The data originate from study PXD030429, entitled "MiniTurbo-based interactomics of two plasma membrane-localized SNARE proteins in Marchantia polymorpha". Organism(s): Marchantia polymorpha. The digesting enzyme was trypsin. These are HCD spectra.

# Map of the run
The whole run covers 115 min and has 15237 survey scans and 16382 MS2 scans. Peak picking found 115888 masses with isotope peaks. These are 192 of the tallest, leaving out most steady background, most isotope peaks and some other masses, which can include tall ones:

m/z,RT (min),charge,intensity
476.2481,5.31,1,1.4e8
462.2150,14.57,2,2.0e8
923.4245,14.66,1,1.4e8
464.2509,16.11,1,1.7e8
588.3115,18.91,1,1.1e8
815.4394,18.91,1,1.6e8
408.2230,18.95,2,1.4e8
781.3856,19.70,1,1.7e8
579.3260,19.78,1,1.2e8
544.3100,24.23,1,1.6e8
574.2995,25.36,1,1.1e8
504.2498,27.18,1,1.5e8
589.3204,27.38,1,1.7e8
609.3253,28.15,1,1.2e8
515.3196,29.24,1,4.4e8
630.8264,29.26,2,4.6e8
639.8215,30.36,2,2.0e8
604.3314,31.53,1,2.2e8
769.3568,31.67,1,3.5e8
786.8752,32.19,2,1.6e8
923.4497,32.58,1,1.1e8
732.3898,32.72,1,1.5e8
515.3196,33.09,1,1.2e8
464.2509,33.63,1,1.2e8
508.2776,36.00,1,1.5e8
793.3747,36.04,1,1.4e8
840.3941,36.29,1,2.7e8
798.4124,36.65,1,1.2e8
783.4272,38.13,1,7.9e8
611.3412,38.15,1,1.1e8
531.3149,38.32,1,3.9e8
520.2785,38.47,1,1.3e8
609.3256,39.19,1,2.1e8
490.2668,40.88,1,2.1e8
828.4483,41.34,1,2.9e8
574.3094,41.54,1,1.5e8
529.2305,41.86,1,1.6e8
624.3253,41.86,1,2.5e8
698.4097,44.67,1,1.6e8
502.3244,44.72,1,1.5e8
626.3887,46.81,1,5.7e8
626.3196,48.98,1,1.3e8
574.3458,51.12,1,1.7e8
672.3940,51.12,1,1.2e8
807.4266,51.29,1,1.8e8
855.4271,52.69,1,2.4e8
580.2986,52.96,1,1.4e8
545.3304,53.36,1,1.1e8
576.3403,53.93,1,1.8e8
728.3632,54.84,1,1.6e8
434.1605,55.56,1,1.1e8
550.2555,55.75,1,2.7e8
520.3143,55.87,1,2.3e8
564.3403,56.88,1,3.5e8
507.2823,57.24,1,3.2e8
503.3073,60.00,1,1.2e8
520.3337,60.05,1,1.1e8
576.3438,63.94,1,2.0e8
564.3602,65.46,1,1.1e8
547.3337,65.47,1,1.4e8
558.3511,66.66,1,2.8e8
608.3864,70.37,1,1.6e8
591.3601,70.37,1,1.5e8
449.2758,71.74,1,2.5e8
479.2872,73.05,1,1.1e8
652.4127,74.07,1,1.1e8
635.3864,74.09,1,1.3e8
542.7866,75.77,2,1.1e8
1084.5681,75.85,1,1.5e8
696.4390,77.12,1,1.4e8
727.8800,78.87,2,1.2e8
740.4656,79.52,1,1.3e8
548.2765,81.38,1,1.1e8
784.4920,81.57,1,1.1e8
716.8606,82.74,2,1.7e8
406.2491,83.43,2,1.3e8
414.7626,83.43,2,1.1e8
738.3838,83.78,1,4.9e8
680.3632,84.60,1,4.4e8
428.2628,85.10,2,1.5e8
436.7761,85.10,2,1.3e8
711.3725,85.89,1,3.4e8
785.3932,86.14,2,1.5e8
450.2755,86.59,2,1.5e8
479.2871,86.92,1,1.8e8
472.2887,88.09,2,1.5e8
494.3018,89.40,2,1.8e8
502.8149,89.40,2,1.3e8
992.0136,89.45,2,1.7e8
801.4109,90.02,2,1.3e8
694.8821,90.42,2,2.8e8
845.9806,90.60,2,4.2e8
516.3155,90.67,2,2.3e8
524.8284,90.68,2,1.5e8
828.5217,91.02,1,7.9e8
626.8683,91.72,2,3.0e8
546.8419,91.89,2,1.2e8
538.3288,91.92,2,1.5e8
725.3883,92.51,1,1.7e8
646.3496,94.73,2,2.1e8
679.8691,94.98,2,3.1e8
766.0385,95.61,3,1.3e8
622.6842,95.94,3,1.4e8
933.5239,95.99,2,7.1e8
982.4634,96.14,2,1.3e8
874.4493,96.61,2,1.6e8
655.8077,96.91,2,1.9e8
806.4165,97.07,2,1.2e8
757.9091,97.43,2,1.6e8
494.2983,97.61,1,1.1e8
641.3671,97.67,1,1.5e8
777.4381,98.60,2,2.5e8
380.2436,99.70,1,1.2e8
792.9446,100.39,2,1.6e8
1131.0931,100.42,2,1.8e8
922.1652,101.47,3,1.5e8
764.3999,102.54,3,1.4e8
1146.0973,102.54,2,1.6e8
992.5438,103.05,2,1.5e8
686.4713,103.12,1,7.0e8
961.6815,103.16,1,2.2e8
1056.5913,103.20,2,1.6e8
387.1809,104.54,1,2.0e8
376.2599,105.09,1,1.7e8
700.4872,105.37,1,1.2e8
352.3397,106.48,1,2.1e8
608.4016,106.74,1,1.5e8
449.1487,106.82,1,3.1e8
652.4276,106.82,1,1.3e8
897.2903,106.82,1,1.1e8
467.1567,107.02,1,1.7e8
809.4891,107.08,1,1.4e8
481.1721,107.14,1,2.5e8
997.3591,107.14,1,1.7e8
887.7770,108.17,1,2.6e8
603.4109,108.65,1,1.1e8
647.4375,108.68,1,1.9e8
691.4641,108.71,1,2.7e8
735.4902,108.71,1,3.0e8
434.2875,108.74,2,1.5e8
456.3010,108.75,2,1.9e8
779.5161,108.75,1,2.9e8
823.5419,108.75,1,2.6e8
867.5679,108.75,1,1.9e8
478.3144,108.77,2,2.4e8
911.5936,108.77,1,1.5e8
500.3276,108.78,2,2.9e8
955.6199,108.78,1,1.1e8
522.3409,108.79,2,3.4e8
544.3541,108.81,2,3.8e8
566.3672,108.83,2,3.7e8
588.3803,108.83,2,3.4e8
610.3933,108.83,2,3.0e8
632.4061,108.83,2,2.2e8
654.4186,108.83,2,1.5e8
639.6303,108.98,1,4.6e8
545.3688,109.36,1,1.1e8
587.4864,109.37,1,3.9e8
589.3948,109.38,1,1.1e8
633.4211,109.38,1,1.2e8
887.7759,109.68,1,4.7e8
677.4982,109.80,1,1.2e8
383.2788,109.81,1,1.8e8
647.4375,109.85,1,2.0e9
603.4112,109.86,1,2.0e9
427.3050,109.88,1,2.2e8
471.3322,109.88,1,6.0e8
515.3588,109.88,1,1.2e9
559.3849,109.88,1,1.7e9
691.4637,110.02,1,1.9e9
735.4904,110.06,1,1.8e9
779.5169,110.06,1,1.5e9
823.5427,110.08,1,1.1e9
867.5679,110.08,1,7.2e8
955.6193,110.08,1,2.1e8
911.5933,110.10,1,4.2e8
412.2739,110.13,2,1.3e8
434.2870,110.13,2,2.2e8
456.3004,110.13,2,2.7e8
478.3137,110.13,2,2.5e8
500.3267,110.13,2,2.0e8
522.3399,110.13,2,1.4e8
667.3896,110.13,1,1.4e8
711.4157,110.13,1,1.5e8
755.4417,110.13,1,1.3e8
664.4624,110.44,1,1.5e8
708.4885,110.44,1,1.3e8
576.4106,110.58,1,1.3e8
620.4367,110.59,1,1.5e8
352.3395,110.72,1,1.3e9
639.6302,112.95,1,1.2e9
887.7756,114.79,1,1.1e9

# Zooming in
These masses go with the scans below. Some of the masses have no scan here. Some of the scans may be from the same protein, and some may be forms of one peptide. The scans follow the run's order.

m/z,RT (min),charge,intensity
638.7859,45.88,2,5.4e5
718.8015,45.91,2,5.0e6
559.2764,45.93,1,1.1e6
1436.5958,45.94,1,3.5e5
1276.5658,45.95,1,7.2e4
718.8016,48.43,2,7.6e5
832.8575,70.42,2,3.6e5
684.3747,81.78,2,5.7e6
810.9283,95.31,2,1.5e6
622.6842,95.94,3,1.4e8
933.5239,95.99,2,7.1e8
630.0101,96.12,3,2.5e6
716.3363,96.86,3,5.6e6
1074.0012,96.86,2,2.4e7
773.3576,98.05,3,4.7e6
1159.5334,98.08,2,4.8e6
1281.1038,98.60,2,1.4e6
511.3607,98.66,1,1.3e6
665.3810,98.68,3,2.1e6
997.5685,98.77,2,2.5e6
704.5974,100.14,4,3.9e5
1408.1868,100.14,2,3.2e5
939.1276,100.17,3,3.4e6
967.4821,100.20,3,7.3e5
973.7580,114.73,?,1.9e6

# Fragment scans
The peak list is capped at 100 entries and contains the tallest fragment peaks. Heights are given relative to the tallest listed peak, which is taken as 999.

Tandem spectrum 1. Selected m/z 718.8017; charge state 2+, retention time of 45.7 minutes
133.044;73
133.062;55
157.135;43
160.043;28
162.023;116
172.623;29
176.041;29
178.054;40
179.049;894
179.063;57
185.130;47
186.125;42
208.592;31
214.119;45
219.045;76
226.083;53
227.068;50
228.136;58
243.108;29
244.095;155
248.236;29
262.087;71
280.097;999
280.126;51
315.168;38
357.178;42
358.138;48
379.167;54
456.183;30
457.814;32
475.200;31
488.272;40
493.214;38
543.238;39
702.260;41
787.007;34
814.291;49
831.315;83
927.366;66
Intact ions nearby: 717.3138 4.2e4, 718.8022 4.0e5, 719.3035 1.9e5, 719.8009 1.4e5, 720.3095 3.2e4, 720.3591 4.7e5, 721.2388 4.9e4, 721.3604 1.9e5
Identified fragments:
immonium C(cam): 133.044
y1: 179.049
NV-28 internal: 186.125
NV internal: 214.119
b2-18: 226.083
b2-17: 227.068
IN internal: 228.136
QN internal: 243.108
b2: 244.095
y2-18: 262.087
y2: 280.097
NVT internal: 315.168
EIN internal: 357.178
b3: 358.138
y3: 379.167
y4-18: 475.200
y4: 493.214
b8-17: 814.291
b8: 831.315
b9-17: 927.366
Assignment: DQNSAGEEINVTC(cam) [99%]
Protein: ATP synthase subunit beta, chloroplastic (atpB, P06284)

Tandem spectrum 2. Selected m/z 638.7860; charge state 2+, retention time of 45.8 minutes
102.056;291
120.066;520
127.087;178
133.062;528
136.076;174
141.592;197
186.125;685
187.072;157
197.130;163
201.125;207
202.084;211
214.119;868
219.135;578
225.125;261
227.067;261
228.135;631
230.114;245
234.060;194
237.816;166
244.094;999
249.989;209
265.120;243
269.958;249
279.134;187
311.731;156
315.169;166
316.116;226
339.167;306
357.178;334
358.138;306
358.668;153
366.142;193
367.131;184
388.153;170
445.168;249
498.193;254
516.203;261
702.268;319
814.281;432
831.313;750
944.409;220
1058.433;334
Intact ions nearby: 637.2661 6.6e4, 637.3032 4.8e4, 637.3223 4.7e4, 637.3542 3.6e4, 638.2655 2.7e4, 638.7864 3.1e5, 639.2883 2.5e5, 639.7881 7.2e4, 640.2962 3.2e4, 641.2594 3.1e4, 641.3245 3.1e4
Compared with scan 1, this peptide measures about 160.03 Da lighter. The two peak together, so the shorter may have broken off the longer in the ion source. Shared peaks include that scan's b2, b3 and b8. Moved by the same mass: scan 1's y2 to 120.066 (y1 here), y3 to 219.135 (y2 here).
Identified fragments:
y1-18: 102.056
y1: 120.066
NV-28 internal: 186.125
GE internal: 187.072
y2-18: 201.125
NS internal: 202.084
NV internal: 214.119
y2: 219.135
b2-17: 227.067
IN internal: 228.135
b2: 244.094
y3-18: 315.169
GEE internal: 316.116
EIN-18 internal: 339.167
EIN internal: 357.178
b3: 358.138
b4: 445.168
b5-18: 498.193
b5: 516.203
b7: 702.268
b8-17: 814.281
b8: 831.313
b9: 944.409
b10: 1058.433
Assignment: DQNSAGEEINVT [99%]
Protein: ATP synthase subunit beta, chloroplastic (atpB, P06284)

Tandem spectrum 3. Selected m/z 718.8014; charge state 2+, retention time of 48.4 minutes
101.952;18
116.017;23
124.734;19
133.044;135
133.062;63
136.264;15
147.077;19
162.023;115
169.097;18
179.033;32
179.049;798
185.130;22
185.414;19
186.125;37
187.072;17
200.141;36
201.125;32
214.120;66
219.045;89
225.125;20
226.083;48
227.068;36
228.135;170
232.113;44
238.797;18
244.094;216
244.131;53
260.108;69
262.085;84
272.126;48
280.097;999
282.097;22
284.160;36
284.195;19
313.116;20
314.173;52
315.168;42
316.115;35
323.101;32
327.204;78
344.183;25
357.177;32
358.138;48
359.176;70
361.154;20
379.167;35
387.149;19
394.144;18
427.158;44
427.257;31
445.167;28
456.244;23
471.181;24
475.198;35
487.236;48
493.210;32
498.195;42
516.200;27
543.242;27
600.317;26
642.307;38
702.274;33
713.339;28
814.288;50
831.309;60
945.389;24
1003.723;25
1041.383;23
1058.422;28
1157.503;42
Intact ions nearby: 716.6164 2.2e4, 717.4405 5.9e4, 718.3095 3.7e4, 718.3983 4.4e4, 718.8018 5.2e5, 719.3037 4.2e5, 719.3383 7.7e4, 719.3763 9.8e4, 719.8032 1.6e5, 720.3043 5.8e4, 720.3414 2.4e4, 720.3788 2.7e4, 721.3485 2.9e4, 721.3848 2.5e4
Same precursor as scan 1, but 3 min later. Recurring here: that scan's b2, b3, b8, y1, y2, y3 and y4.
Identified fragments:
immonium C(cam): 133.044
y1: 179.049
NV-28 internal: 186.125
GE internal: 187.072
IN-28 internal: 200.141
VT internal: 201.125
NV internal: 214.120
b2-18: 226.083
b2-17: 227.068
IN internal: 228.135
b2: 244.094
y2-18: 262.085
y2: 280.097
NVT internal: 315.168
GEE internal: 316.115
INV internal: 327.204
EIN internal: 357.177
b3: 358.138
y3-18: 361.154
y3: 379.167
b4-18: 427.158
b4: 445.167
EINV internal: 456.244
y4-18: 475.198
y4: 493.210
b5-18: 498.195
b5: 516.200
b7: 702.274
b8-17: 814.288
b8: 831.309
b10: 1058.422
b11: 1157.503
Assignment: DQNSAGEEINVTC(cam) [99%]
Protein: ATP synthase subunit beta, chloroplastic (atpB, P06284)

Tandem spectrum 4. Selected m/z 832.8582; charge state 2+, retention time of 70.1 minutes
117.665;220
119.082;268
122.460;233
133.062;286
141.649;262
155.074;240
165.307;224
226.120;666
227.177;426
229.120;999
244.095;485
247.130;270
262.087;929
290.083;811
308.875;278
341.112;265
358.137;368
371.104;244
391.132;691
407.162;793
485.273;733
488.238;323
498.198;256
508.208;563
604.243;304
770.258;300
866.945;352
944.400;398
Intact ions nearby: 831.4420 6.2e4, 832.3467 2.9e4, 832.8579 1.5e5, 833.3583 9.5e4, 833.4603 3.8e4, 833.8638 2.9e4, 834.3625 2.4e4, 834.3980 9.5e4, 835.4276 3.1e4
Against scan 1, the neutral mass is about 228.11 Da heavier. Recurring here: that scan's b2 and b3. Shifted by that mass: that scan's y1 to 407.162 (y3 here), y2 to 508.208 (y4 here).
Identified fragments:
y2-18: 229.120
b2: 244.095
y2: 247.130
b3-17: 341.112
b3: 358.137
TC(cam)E internal: 391.132
y3: 407.162
b5-18: 498.198
y4: 508.208
b9: 944.400
Assignment: DQNSAGEEINVTC(cam)EV [90%]
Protein: ATP synthase subunit beta, chloroplastic (atpB, P06284)

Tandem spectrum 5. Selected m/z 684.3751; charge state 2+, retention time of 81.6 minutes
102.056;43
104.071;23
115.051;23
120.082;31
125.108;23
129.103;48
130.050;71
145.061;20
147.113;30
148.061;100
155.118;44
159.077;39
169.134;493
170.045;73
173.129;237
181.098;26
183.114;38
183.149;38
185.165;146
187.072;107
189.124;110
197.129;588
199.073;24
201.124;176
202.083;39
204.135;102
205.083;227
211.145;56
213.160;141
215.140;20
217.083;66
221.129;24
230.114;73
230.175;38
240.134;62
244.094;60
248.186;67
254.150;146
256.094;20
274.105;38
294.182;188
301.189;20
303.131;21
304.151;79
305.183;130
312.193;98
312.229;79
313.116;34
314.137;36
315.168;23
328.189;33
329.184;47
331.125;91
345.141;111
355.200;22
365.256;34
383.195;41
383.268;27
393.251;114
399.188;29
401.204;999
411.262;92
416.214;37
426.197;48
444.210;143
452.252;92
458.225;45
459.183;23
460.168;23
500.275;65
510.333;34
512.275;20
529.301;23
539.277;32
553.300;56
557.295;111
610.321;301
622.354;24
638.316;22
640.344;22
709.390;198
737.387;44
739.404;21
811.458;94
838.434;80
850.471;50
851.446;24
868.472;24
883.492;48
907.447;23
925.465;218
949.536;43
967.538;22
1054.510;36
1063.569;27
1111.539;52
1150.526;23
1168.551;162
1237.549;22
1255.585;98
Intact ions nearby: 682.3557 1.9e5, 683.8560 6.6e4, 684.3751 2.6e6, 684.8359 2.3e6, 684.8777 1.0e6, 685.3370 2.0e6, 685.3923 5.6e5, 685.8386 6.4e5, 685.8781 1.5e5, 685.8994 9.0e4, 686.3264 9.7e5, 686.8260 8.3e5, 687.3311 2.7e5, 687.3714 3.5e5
Identified fragments:
immonium E: 102.056
y1-18: 130.050
y1: 148.061
a2: 185.165
y2-18: 187.072
y2: 205.083
b2: 213.160
TGA internal: 230.114
PVG internal: 254.150
DTG-18 internal: 256.094
DTG internal: 274.105
PLT-18 internal: 294.182
y3: 304.151
PLT internal: 312.193
b3: 328.189
DTGA internal: 345.141
y4-18: 383.195
y4: 401.204
PLTV internal: 411.262
y5: 500.275
a6: 529.301
b6: 557.295
y8: 811.458
b9-18: 850.471
b9: 868.472
b10-18: 949.536
Assignment: VIDTGAPLTVPVGE [99%]
Protein: ATP synthase subunit beta, chloroplastic (atpB, P06284)

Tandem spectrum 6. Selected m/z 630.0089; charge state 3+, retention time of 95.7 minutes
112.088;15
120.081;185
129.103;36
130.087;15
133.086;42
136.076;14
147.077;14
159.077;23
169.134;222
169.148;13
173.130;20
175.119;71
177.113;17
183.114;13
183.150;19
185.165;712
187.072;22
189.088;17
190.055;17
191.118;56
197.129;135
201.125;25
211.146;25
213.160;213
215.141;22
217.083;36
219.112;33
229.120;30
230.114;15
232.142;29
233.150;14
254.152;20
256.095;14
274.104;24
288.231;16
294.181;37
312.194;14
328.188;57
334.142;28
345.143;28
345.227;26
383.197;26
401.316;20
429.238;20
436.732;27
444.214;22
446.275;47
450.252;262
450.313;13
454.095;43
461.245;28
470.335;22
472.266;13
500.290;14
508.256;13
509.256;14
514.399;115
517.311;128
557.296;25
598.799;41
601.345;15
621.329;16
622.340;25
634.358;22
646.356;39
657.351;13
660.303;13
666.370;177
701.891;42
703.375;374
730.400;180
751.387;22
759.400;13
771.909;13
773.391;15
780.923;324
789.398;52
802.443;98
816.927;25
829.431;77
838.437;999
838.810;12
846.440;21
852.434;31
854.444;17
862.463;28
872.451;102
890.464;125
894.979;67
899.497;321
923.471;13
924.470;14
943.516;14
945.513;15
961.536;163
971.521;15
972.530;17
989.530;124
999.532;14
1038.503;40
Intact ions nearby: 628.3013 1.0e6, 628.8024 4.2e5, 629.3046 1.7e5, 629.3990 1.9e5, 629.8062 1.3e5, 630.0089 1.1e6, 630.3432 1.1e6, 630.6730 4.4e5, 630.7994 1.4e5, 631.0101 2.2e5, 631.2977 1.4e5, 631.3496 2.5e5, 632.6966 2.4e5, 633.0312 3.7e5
Identified fragments: no assignments
Assignment: unknown

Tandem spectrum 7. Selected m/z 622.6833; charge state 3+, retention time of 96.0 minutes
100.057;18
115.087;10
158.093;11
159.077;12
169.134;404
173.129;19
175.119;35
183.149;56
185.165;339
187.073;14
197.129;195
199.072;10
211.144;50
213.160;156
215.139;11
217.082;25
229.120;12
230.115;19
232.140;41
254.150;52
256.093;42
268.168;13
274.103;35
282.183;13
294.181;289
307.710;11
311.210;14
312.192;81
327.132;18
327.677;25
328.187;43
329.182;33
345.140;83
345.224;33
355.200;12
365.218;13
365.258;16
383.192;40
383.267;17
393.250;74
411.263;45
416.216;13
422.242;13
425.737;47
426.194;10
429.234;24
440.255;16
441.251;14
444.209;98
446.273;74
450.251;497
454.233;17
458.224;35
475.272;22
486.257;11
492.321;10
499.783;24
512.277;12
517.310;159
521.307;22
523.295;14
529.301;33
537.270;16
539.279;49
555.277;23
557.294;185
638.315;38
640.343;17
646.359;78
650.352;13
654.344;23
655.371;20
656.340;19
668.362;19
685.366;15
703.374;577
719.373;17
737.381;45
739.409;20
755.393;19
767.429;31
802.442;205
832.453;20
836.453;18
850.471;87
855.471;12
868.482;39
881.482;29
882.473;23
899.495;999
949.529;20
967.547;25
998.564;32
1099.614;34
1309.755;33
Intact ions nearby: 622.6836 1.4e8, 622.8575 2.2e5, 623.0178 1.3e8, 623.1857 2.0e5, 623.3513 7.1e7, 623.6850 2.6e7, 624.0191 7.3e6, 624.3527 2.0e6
Compared with scan 5, the neutral mass is about 498.29 Da heavier. Recurring here: scan 5's b2, b3, b6 and b9. Moved by the same mass: that scan's y1 to 646.359 (y6 here), y2 to 703.374 (y7 here), y3 to 802.442 (y8 here), y4 to 899.495 (y9 here), y5 to 998.564 (y10 here).
Identified fragments:
y1-17: 158.093
TG internal: 159.077
VP-28 internal: 169.134
y1: 175.119
PL-28 internal: 183.149
a2: 185.165
GE internal: 187.073
VP internal: 197.129
DT-18 internal: 199.072
PL internal: 211.144
b2: 213.160
LT internal: 215.139
DT internal: 217.082
ID internal: 229.120
TGA internal: 230.115
y2: 232.140
PVG internal: 254.150
DTG-18 internal: 256.093
DTG internal: 274.103
APL internal: 282.183
PLT-18 internal: 294.181
PLT internal: 312.192
b3: 328.187
DTGA internal: 345.140
y3: 345.224
PVGE internal: 383.192
PLTV internal: 411.263
b4: 429.234
y4: 446.273
y9^2+: 450.251
PVGEA internal: 454.233
b5: 486.257
y10^2+: 499.783
y5: 517.310
a6: 529.301
b6-18: 539.279
PVGEAT internal: 555.277
b6: 557.294
y6: 646.359
b7: 654.344
y13^2+: 655.371
y7-18: 685.366
y7: 703.374
b8: 767.429
y8: 802.442
b9-18: 850.471
b9: 868.482
y9-18: 881.482
y9-17: 882.473
y9: 899.495
b10-18: 949.529
b10: 967.547
y10: 998.564
y11: 1099.614
y13: 1309.755
Assignment: VIDTGAPLTVPVGEATLGR [99%]
Protein: ATP synthase subunit beta, chloroplastic (atpB, P06284)

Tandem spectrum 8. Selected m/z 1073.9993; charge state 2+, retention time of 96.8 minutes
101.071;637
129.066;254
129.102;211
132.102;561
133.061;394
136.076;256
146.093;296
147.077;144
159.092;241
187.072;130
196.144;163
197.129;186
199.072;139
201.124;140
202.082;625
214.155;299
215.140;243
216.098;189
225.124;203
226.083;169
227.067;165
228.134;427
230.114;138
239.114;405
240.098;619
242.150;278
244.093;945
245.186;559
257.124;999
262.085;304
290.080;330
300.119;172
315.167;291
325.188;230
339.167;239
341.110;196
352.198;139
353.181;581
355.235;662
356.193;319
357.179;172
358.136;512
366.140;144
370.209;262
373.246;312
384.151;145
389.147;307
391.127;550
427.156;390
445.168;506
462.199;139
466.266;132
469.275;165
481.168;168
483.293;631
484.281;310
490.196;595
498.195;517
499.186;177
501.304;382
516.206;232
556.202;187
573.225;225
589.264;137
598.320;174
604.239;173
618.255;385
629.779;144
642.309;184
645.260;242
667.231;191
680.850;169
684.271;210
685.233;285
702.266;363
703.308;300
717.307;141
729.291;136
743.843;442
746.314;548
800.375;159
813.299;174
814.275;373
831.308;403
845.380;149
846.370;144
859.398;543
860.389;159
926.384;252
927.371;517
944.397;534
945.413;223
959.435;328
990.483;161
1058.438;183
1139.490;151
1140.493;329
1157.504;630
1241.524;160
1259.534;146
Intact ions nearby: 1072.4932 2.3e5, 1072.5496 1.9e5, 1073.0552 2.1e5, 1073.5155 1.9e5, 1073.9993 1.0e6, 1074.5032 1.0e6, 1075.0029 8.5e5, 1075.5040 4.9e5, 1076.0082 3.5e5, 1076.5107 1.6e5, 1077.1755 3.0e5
Compared with scan 4, the neutral mass is about 482.28 Da heavier. Shared peaks include scan 4's b2, b3 and b9. Shifted by that mass: that scan's y4 to 990.483 (y8 here).
Identified fragments:
immonium Q: 101.071
y1: 132.102
a2: 216.098
b2-18: 226.083
b2-17: 227.067
b2: 244.093
y2: 245.186
NVT internal: 315.167
EIN-18 internal: 339.167
b3-17: 341.110
y3-18: 355.235
VQQ internal: 356.193
EIN internal: 357.179
b3: 358.136
QQL internal: 370.209
y3: 373.246
C(cam)EV internal: 389.147
TC(cam)E internal: 391.127
b4-18: 427.156
b4: 445.168
VQQL internal: 469.275
y4-18: 483.293
y4-17: 484.281
VTC(cam)E internal: 490.196
b5-18: 498.195
y4: 501.304
b5: 516.206
b6-17: 556.202
b6: 573.225
b7: 702.266
b8-18: 813.299
b8: 831.308
b9-18: 926.384
b9-17: 927.371
b9: 944.397
y8: 990.483
b10: 1058.438
b11-18: 1139.490
b11-17: 1140.493
b11: 1157.504
b12-17: 1241.524
Assignment: DQNSAGEEINVTC(cam)EVQQLL [99%]
Protein: ATP synthase subunit beta, chloroplastic (atpB, P06284)

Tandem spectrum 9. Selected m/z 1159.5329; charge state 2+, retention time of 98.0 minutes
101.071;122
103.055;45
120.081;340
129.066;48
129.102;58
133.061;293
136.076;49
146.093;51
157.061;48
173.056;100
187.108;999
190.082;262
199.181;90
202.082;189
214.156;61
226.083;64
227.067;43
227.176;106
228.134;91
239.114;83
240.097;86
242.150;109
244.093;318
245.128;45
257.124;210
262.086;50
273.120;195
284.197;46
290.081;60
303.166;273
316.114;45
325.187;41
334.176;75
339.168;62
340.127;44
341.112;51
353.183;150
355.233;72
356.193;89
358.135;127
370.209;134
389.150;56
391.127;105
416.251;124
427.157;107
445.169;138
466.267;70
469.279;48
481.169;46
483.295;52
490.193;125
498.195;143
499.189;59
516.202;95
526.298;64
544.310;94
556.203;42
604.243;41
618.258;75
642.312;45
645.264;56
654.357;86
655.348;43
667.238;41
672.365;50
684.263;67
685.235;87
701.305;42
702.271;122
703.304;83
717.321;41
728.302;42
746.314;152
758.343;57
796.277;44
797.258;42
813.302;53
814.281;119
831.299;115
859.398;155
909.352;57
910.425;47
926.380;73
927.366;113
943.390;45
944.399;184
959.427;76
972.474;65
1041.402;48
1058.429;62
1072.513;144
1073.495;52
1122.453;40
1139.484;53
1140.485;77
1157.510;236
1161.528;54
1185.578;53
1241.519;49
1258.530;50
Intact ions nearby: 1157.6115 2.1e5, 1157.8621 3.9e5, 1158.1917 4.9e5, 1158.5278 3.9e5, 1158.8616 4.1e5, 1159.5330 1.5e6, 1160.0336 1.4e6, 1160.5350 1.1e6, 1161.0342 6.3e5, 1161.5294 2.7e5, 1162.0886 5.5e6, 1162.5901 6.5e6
Relative to scan 8, the neutral mass is about 171.07 Da heavier. Shared peaks include that scan's b2, b3, b4, b5, b7, b9, b10 and b11. Shifted by that mass: that scan's y1 to 303.166 (y3 here), y2 to 416.251 (y4 here), y3 to 544.310 (y5 here), y4 to 672.365 (y6 here).
Identified fragments:
immonium Q: 101.071
y1: 133.061
y2-17: 173.056
y2: 190.082
b2-18: 226.083
b2-17: 227.067
b2: 244.093
NSA internal: 273.120
LLG internal: 284.197
y3: 303.166
GEE internal: 316.114
b3-18: 340.127
b3-17: 341.112
QLL internal: 355.233
VQQ internal: 356.193
b3: 358.135
QQL internal: 370.209
C(cam)EV internal: 389.150
TC(cam)E internal: 391.127
y4: 416.251
b4-18: 427.157
b4: 445.169
VQQL internal: 469.279
QQLL internal: 483.295
VTC(cam)E internal: 490.193
b5-18: 498.195
b5: 516.202
y5: 544.310
b6-17: 556.203
y6-17: 655.348
y6: 672.365
b7-18: 684.263
b7-17: 685.235
b7: 702.271
b8-18: 813.302
b8-17: 814.281
b9-18: 926.380
b9-17: 927.366
b9: 944.399
b10-17: 1041.402
b10: 1058.429
b11-18: 1139.484
b11-17: 1140.485
b11: 1157.510
b12-17: 1241.519
Assignment: DQNSAGEEINVTC(cam)EVQQLLGN [99%]
Protein: ATP synthase subunit beta, chloroplastic (atpB, P06284)

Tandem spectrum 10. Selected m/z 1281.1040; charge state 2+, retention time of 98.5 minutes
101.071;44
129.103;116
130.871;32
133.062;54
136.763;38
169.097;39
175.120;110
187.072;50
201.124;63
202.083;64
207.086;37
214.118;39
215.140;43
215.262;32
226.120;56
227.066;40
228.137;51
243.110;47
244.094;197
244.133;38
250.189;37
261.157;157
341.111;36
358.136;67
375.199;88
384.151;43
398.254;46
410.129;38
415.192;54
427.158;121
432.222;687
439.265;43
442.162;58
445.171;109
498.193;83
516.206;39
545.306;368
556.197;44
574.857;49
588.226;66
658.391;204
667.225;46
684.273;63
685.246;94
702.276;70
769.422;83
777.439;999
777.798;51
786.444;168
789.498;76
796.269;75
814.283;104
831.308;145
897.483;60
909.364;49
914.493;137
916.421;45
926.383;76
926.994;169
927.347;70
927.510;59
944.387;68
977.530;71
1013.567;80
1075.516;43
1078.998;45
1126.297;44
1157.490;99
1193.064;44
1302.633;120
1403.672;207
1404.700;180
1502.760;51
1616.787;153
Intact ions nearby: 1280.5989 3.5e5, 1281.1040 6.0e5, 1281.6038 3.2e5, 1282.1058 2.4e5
Identified fragments:
immonium Q: 101.071
y1-18: 129.103
GE internal: 187.072
VT internal: 201.124
NS internal: 202.083
NV internal: 214.118
b2-17: 227.066
QN internal: 243.110
b2: 244.094
y2-17: 244.133
y2: 261.157
b3-17: 341.111
b3: 358.136
y3: 375.199
y4-17: 415.192
b4-18: 427.158
y4: 432.222
b4: 445.171
b5-18: 498.193
b5: 516.206
y5: 545.306
b6-17: 556.197
y6: 658.391
b7-17: 685.246
b7: 702.276
y7-17: 769.422
y7: 786.444
b8-17: 814.283
b8: 831.308
y8-17: 897.483
y8: 914.493
b9-18: 926.383
b9: 944.387
y9: 1013.567
b11: 1157.490
y11: 1302.633
y12: 1403.672
y13: 1502.760
y14: 1616.787
Assignment: DQNSAGEEINVTC(cam)EVQQLLGNNK via the M+1 peak [99%]
Protein: ATP synthase subunit beta, chloroplastic (atpB, P06284)

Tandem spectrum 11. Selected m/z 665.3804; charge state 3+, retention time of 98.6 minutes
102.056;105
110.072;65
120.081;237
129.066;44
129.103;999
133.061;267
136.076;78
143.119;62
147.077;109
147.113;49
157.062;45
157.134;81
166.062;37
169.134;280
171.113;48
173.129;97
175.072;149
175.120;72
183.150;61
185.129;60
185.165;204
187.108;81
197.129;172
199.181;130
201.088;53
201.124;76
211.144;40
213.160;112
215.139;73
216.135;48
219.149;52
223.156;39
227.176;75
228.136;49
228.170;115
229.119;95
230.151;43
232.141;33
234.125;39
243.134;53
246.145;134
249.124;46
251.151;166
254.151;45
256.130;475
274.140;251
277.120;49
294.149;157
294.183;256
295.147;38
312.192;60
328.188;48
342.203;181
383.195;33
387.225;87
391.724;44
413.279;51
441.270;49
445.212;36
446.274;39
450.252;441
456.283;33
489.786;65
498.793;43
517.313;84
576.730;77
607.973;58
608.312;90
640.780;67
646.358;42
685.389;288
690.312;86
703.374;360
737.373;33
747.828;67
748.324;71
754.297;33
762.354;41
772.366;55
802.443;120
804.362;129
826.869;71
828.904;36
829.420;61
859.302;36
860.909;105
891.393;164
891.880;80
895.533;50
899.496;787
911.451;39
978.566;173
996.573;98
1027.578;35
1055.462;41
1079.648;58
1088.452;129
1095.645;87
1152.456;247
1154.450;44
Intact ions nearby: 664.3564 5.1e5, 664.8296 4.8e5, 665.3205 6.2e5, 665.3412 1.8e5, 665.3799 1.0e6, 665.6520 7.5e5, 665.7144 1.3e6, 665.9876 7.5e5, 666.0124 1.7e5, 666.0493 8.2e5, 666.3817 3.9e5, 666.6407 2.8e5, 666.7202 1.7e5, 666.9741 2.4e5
Compared with scan 7, this peptide measures about 128.09 Da heavier. The peaks in common include that scan's y2, y4, y5, y6, y7, y8, y9 and y9^2+. Moved by the same mass: that scan's b3 to 456.283 (b4 here), b6 to 685.389 (b7 here), b8 to 895.533 (b9 here), b9 to 996.573 (b10 here), b10 to 1095.645 (b11 here).
Identified fragments:
immonium E: 102.056
y1: 175.120
b2-17: 211.144
b2: 228.170
y2: 232.141
PVG internal: 254.151
PLT-18 internal: 294.183
PLT internal: 312.192
VID internal: 328.188
PVGE internal: 383.195
b8^2+: 391.724
y4: 446.274
y9^2+: 450.252
b4: 456.283
b10-18^2+: 489.786
b10^2+: 498.793
y5: 517.313
y6: 646.358
b7: 685.389
y7: 703.374
y8: 802.443
b9: 895.533
y9: 899.496
b10-18: 978.566
b10: 996.573
b11: 1095.645
Assignment: KVIDTGAPLTVPVGEATLGR [99%]
Protein: ATP synthase subunit beta, chloroplastic (atpB, P06284)

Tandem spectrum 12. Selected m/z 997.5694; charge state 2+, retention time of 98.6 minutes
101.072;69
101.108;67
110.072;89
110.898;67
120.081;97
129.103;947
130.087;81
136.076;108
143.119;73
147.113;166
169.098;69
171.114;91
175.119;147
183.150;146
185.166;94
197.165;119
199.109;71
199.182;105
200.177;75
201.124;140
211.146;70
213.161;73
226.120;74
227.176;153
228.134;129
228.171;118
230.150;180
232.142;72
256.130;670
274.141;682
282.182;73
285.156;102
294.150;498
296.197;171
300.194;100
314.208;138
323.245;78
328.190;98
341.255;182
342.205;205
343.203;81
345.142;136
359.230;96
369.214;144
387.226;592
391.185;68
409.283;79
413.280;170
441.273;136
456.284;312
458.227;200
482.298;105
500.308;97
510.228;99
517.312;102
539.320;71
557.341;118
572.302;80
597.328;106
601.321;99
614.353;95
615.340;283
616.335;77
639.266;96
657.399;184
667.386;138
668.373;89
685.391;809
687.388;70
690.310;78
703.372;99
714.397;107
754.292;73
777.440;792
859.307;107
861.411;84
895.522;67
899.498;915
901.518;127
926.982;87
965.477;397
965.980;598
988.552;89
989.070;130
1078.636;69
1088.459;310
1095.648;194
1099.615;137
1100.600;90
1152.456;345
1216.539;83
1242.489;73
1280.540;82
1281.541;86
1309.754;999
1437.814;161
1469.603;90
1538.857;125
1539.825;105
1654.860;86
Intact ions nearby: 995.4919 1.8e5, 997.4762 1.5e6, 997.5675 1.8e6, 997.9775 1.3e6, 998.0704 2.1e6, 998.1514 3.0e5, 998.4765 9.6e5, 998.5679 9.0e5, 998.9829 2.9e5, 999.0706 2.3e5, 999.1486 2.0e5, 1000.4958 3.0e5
The same neutral mass as scan 11, at another charge and at about the same time. Recurring here: that scan's b7, b9, b11, y1, y2, y5, y7 and y9.
Identified fragments:
a1: 101.108
y1: 175.119
a2: 200.177
b2-17: 211.146
GAP internal: 226.120
b2: 228.171
y2: 232.142
APL internal: 282.182
VPV internal: 296.197
LTV internal: 314.208
b3-18: 323.245
VID internal: 328.190
b3: 341.255
DTGA internal: 345.142
b4: 456.284
y5: 517.312
b5-18: 539.320
b6-17: 597.328
b6: 614.353
a7: 657.399
b7-18: 667.386
b7: 685.391
y7: 703.372
b9: 895.522
y9: 899.498
b19-18^2+: 901.518
b11: 1095.648
y11: 1099.615
y13: 1309.754
y15: 1437.814
y16: 1538.857
Assignment: KVIDTGAPLTVPVGEATLGR [99%]
Protein: ATP synthase subunit beta, chloroplastic (atpB, P06284)

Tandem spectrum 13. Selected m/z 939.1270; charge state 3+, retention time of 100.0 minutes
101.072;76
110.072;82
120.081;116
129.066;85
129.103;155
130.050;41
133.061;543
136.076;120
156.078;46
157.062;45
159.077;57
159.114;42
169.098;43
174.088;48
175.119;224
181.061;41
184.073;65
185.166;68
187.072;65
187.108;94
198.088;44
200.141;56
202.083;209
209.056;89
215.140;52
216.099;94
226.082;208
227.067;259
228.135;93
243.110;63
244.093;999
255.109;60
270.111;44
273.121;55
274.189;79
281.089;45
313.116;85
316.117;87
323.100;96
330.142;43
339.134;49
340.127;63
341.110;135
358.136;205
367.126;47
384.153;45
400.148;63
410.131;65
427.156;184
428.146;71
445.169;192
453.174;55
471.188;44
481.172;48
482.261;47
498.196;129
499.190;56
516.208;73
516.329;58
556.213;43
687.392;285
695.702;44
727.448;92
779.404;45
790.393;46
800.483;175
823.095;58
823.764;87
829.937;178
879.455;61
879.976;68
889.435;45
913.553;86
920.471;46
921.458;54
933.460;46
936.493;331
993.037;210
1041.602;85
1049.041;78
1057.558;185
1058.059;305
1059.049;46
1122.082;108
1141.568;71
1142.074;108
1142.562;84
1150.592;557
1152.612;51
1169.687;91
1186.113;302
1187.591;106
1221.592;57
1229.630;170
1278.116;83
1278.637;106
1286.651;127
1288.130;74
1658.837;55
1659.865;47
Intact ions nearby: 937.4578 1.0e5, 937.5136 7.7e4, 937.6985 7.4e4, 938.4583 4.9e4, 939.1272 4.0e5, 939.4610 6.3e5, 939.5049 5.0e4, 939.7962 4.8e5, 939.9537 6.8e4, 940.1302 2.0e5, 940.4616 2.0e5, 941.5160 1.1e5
Against scan 9, the neutral mass is about 497.31 Da heavier. The peaks in common include scan 9's b2, b3, b4 and b5. Shifted by that mass: scan 9's y2 to 687.392 (y6 here), y3 to 800.483 (y7 here), y4 to 913.553 (y8 here), y6 to 1169.687 (y10 here).
Identified fragments:
immonium Q: 101.072
AG internal: 129.066
SA internal: 159.077
NS-28 internal: 174.088
y1: 175.119
NS-18 internal: 184.073
GE internal: 187.072
IN-28 internal: 200.141
NS internal: 202.083
a2: 216.099
b2-18: 226.082
b2-17: 227.067
IN internal: 228.135
QN internal: 243.110
b2: 244.093
NSA-18 internal: 255.109
NSA internal: 273.121
y2: 274.189
GEE internal: 316.117
a3: 330.142
b3-18: 340.127
b3-17: 341.110
b3: 358.136
b4-18: 427.156
b4-17: 428.146
b4: 445.169
b5-18: 498.196
b5: 516.208
y4: 516.329
y6: 687.392
y13^2+: 779.404
y7: 800.483
y14^2+: 829.937
y8: 913.553
prec-17^3+: 933.460
y16^2+: 936.493
y17^2+: 993.037
y18-17^2+: 1049.041
y18^2+: 1057.558
y18^2+ isotope: 1058.059
y19^2+: 1122.082
y20-18^2+: 1141.568
y20-17^2+: 1142.074
y20^2+: 1150.592
y10: 1169.687
y21^2+: 1186.113
y22^2+: 1229.630
y23-17^2+: 1278.116
y23^2+: 1286.651
Assignment: DQNSAGEEINVTC(cam)EVQQLLGNNKVR [99%]
Protein: ATP synthase subunit beta, chloroplastic (atpB, P06284)

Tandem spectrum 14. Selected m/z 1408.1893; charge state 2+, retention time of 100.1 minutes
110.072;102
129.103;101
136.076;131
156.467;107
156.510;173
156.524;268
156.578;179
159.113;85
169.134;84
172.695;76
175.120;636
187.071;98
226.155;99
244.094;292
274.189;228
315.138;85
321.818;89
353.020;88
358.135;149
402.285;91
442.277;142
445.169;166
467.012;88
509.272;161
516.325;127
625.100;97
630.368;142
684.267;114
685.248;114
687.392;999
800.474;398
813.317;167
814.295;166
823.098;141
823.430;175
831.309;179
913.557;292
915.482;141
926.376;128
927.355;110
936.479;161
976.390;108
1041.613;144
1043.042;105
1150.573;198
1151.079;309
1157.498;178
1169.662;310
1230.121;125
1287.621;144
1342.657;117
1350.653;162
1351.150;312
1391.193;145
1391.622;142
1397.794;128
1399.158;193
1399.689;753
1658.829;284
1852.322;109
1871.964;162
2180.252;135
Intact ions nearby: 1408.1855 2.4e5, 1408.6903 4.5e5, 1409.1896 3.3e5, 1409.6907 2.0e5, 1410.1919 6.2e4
Same neutral mass as scan 13, at another charge and at about the same time. Recurring here: that scan's y2, y4, y6, y7, y8, y10, y16^2+ and y20^2+.
Identified fragments:
y1: 175.120
GE internal: 187.071
b2: 244.094
y2: 274.189
b3: 358.135
y3: 402.285
b4: 445.169
y4: 516.325
y5: 630.368
b7-18: 684.267
b7-17: 685.248
y6: 687.392
y7: 800.474
b8-18: 813.317
b8-17: 814.295
b8: 831.309
y8: 913.557
b9-18: 926.376
b9-17: 927.355
y16^2+: 936.479
y9: 1041.613
y20^2+: 1150.573
y20^2+ isotope: 1151.079
b11: 1157.498
y10: 1169.662
y24^2+: 1350.653
y24^2+ isotope: 1351.150
y12: 1397.794
prec-18^2+: 1399.158
prec-17^2+: 1399.689
y16: 1871.964
Assignment: DQNSAGEEINVTC(cam)EVQQLLGNNKVR [99%]
Protein: ATP synthase subunit beta, chloroplastic (atpB, P06284)

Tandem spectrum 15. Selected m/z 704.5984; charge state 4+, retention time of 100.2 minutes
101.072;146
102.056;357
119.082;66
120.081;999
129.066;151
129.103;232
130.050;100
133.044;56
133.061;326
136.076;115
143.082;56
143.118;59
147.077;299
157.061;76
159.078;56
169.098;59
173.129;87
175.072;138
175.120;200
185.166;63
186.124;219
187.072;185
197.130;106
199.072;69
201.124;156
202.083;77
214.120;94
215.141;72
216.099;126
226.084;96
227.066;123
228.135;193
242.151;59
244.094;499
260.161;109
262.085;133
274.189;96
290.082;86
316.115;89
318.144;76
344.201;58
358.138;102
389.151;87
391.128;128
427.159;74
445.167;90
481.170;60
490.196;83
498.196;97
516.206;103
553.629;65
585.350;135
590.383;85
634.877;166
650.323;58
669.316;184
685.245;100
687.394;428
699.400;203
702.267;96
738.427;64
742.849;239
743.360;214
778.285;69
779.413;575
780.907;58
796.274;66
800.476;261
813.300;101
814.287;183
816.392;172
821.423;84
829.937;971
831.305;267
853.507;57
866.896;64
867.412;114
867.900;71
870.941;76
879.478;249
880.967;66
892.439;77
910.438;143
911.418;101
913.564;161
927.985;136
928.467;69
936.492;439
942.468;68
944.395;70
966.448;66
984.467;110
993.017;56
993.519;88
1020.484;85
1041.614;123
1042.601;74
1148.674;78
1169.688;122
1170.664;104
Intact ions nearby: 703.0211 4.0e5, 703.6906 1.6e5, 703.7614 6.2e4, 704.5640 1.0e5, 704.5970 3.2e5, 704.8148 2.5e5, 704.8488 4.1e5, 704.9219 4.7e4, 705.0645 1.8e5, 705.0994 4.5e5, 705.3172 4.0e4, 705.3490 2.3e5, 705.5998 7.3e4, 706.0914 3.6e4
The same neutral mass as scan 14, at another charge and at about the same time. The peaks in common include that scan's y1, y2, y6, y7, y8, y9, y10 and y16^2+.
Identified fragments:
immonium Q: 101.072
immonium E: 102.056
AG internal: 129.066
immonium C(cam): 133.044
SA internal: 159.078
VT-28 internal: 173.129
y1: 175.120
NV-28 internal: 186.124
GE internal: 187.072
VT internal: 201.124
NS internal: 202.083
NV internal: 214.120
a2: 216.099
b2-18: 226.084
b2-17: 227.066
IN internal: 228.135
QL internal: 242.151
b2: 244.094
TC(cam) internal: 262.085
y2: 274.189
C(cam)E internal: 290.082
GEE internal: 316.115
y6^2+: 344.201
b3: 358.138
C(cam)EV internal: 389.151
TC(cam)E internal: 391.128
b4-18: 427.159
b4: 445.167
VTC(cam)E internal: 490.196
b5-18: 498.196
b5: 516.206
y14^3+: 553.629
y10^2+: 585.350
y11^2+: 634.877
b7-17: 685.245
y6: 687.394
y12^2+: 699.400
b7: 702.267
y13^2+: 779.413
y7: 800.476
b8-18: 813.300
b8-17: 814.287
y14-17^2+: 821.423
y14^2+: 829.937
b8: 831.305
y15^2+: 879.478
y8: 913.564
y16-17^2+: 927.985
y16^2+: 936.492
b9: 944.395
y9: 1041.614
y10: 1169.688
Assignment: DQNSAGEEINVTC(cam)EVQQLLGNNKVR [99%]
Protein: ATP synthase subunit beta, chloroplastic (atpB, P06284)

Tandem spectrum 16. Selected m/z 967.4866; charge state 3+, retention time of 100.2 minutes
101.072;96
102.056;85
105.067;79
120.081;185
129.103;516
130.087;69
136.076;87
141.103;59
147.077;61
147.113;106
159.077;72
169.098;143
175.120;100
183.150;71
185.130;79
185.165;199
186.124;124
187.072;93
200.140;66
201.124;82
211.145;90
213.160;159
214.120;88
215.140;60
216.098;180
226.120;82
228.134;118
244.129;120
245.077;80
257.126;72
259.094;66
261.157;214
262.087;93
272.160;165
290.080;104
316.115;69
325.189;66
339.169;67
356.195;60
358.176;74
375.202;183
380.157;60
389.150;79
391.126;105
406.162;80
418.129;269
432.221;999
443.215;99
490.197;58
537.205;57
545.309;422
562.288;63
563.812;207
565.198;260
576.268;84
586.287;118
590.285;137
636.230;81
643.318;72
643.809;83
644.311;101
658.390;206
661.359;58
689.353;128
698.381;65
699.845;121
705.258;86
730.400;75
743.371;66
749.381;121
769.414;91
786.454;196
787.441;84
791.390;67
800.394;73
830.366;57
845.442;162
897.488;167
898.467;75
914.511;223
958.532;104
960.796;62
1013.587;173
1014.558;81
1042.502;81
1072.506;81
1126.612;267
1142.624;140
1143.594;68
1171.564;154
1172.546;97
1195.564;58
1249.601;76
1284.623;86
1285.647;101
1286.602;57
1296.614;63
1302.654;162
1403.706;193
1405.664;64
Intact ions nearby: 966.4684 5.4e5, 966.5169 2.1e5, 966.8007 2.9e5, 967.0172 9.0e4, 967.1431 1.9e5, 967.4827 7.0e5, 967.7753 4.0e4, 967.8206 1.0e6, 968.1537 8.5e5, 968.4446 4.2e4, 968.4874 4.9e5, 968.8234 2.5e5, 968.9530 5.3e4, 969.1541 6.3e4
Identified fragments:
immonium Q: 101.072
immonium E: 102.056
y1-18: 129.103
y1-17: 130.087
y1: 147.113
SA internal: 159.077
a2: 185.165
NV-28 internal: 186.124
GE internal: 187.072
IN-28 internal: 200.140
VT internal: 201.124
b2: 213.160
NV internal: 214.120
SAG internal: 216.098
IN internal: 228.134
y2-17: 244.129
QQ internal: 257.126
EE internal: 259.094
y2: 261.157
TC(cam) internal: 262.087
C(cam)E internal: 290.080
GEE internal: 316.115
VQQ internal: 356.195
y3-17: 358.176
y3: 375.202
C(cam)EV internal: 389.150
y4: 432.221
VTC(cam)E internal: 490.197
y5: 545.309
b11^2+: 586.287
y11-17^2+: 643.318
y6: 658.390
b6: 698.381
b13^2+: 699.845
y13-17^2+: 743.371
b14^2+: 749.381
y7-17: 769.414
y7: 786.454
b15-17^2+: 791.390
y14-17^2+: 800.394
y8-17: 897.488
y8: 914.511
y9: 1013.587
b10: 1042.502
y10: 1142.624
b11: 1171.564
b12: 1284.623
y11: 1302.654
y12: 1403.706
Assignment: IVKDQNSAGEEINVTC(cam)EVQQLLGNNK [99%]
Protein: ATP synthase subunit beta, chloroplastic (atpB, P06284)

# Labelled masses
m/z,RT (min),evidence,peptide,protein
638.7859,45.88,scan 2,DQNSAGEEINVT,atpB
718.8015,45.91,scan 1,DQNSAGEEINVTC(cam),atpB
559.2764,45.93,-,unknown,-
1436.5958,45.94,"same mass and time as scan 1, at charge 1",DQNSAGEEINVTC(cam),atpB
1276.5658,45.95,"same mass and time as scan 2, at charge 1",DQNSAGEEINVT,atpB
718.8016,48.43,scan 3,DQNSAGEEINVTC(cam),atpB
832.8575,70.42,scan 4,DQNSAGEEINVTC(cam)EV,atpB
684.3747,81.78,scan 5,VIDTGAPLTVPVGE,atpB
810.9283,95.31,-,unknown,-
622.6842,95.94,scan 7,VIDTGAPLTVPVGEATLGR,atpB
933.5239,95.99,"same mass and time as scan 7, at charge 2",VIDTGAPLTVPVGEATLGR,atpB
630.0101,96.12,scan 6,unknown,-
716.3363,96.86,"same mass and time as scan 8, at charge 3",DQNSAGEEINVTC(cam)EVQQLL,atpB
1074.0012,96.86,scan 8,DQNSAGEEINVTC(cam)EVQQLL,atpB
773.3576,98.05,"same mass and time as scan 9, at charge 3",DQNSAGEEINVTC(cam)EVQQLLGN,atpB
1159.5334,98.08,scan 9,DQNSAGEEINVTC(cam)EVQQLLGN,atpB
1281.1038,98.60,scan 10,DQNSAGEEINVTC(cam)EVQQLLGNNK via the M+1 peak,atpB
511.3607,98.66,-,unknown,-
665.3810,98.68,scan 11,KVIDTGAPLTVPVGEATLGR,atpB
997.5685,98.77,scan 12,KVIDTGAPLTVPVGEATLGR,atpB
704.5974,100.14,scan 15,DQNSAGEEINVTC(cam)EVQQLLGNNKVR,atpB
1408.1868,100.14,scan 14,DQNSAGEEINVTC(cam)EVQQLLGNNKVR,atpB
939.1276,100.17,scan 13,DQNSAGEEINVTC(cam)EVQQLLGNNKVR,atpB
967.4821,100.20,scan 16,IVKDQNSAGEEINVTC(cam)EVQQLLGNNK,atpB
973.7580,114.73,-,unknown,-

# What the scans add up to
- Scans 1, 2, 3, 4, 5, 7, 8, 9, 10, 11, 12, 13, 14, 15 and 16: 11 peptides of ATP synthase subunit beta, chloroplastic (atpB, P06284). These scans cover residues 46-73 and 88-107 of its 492 residues.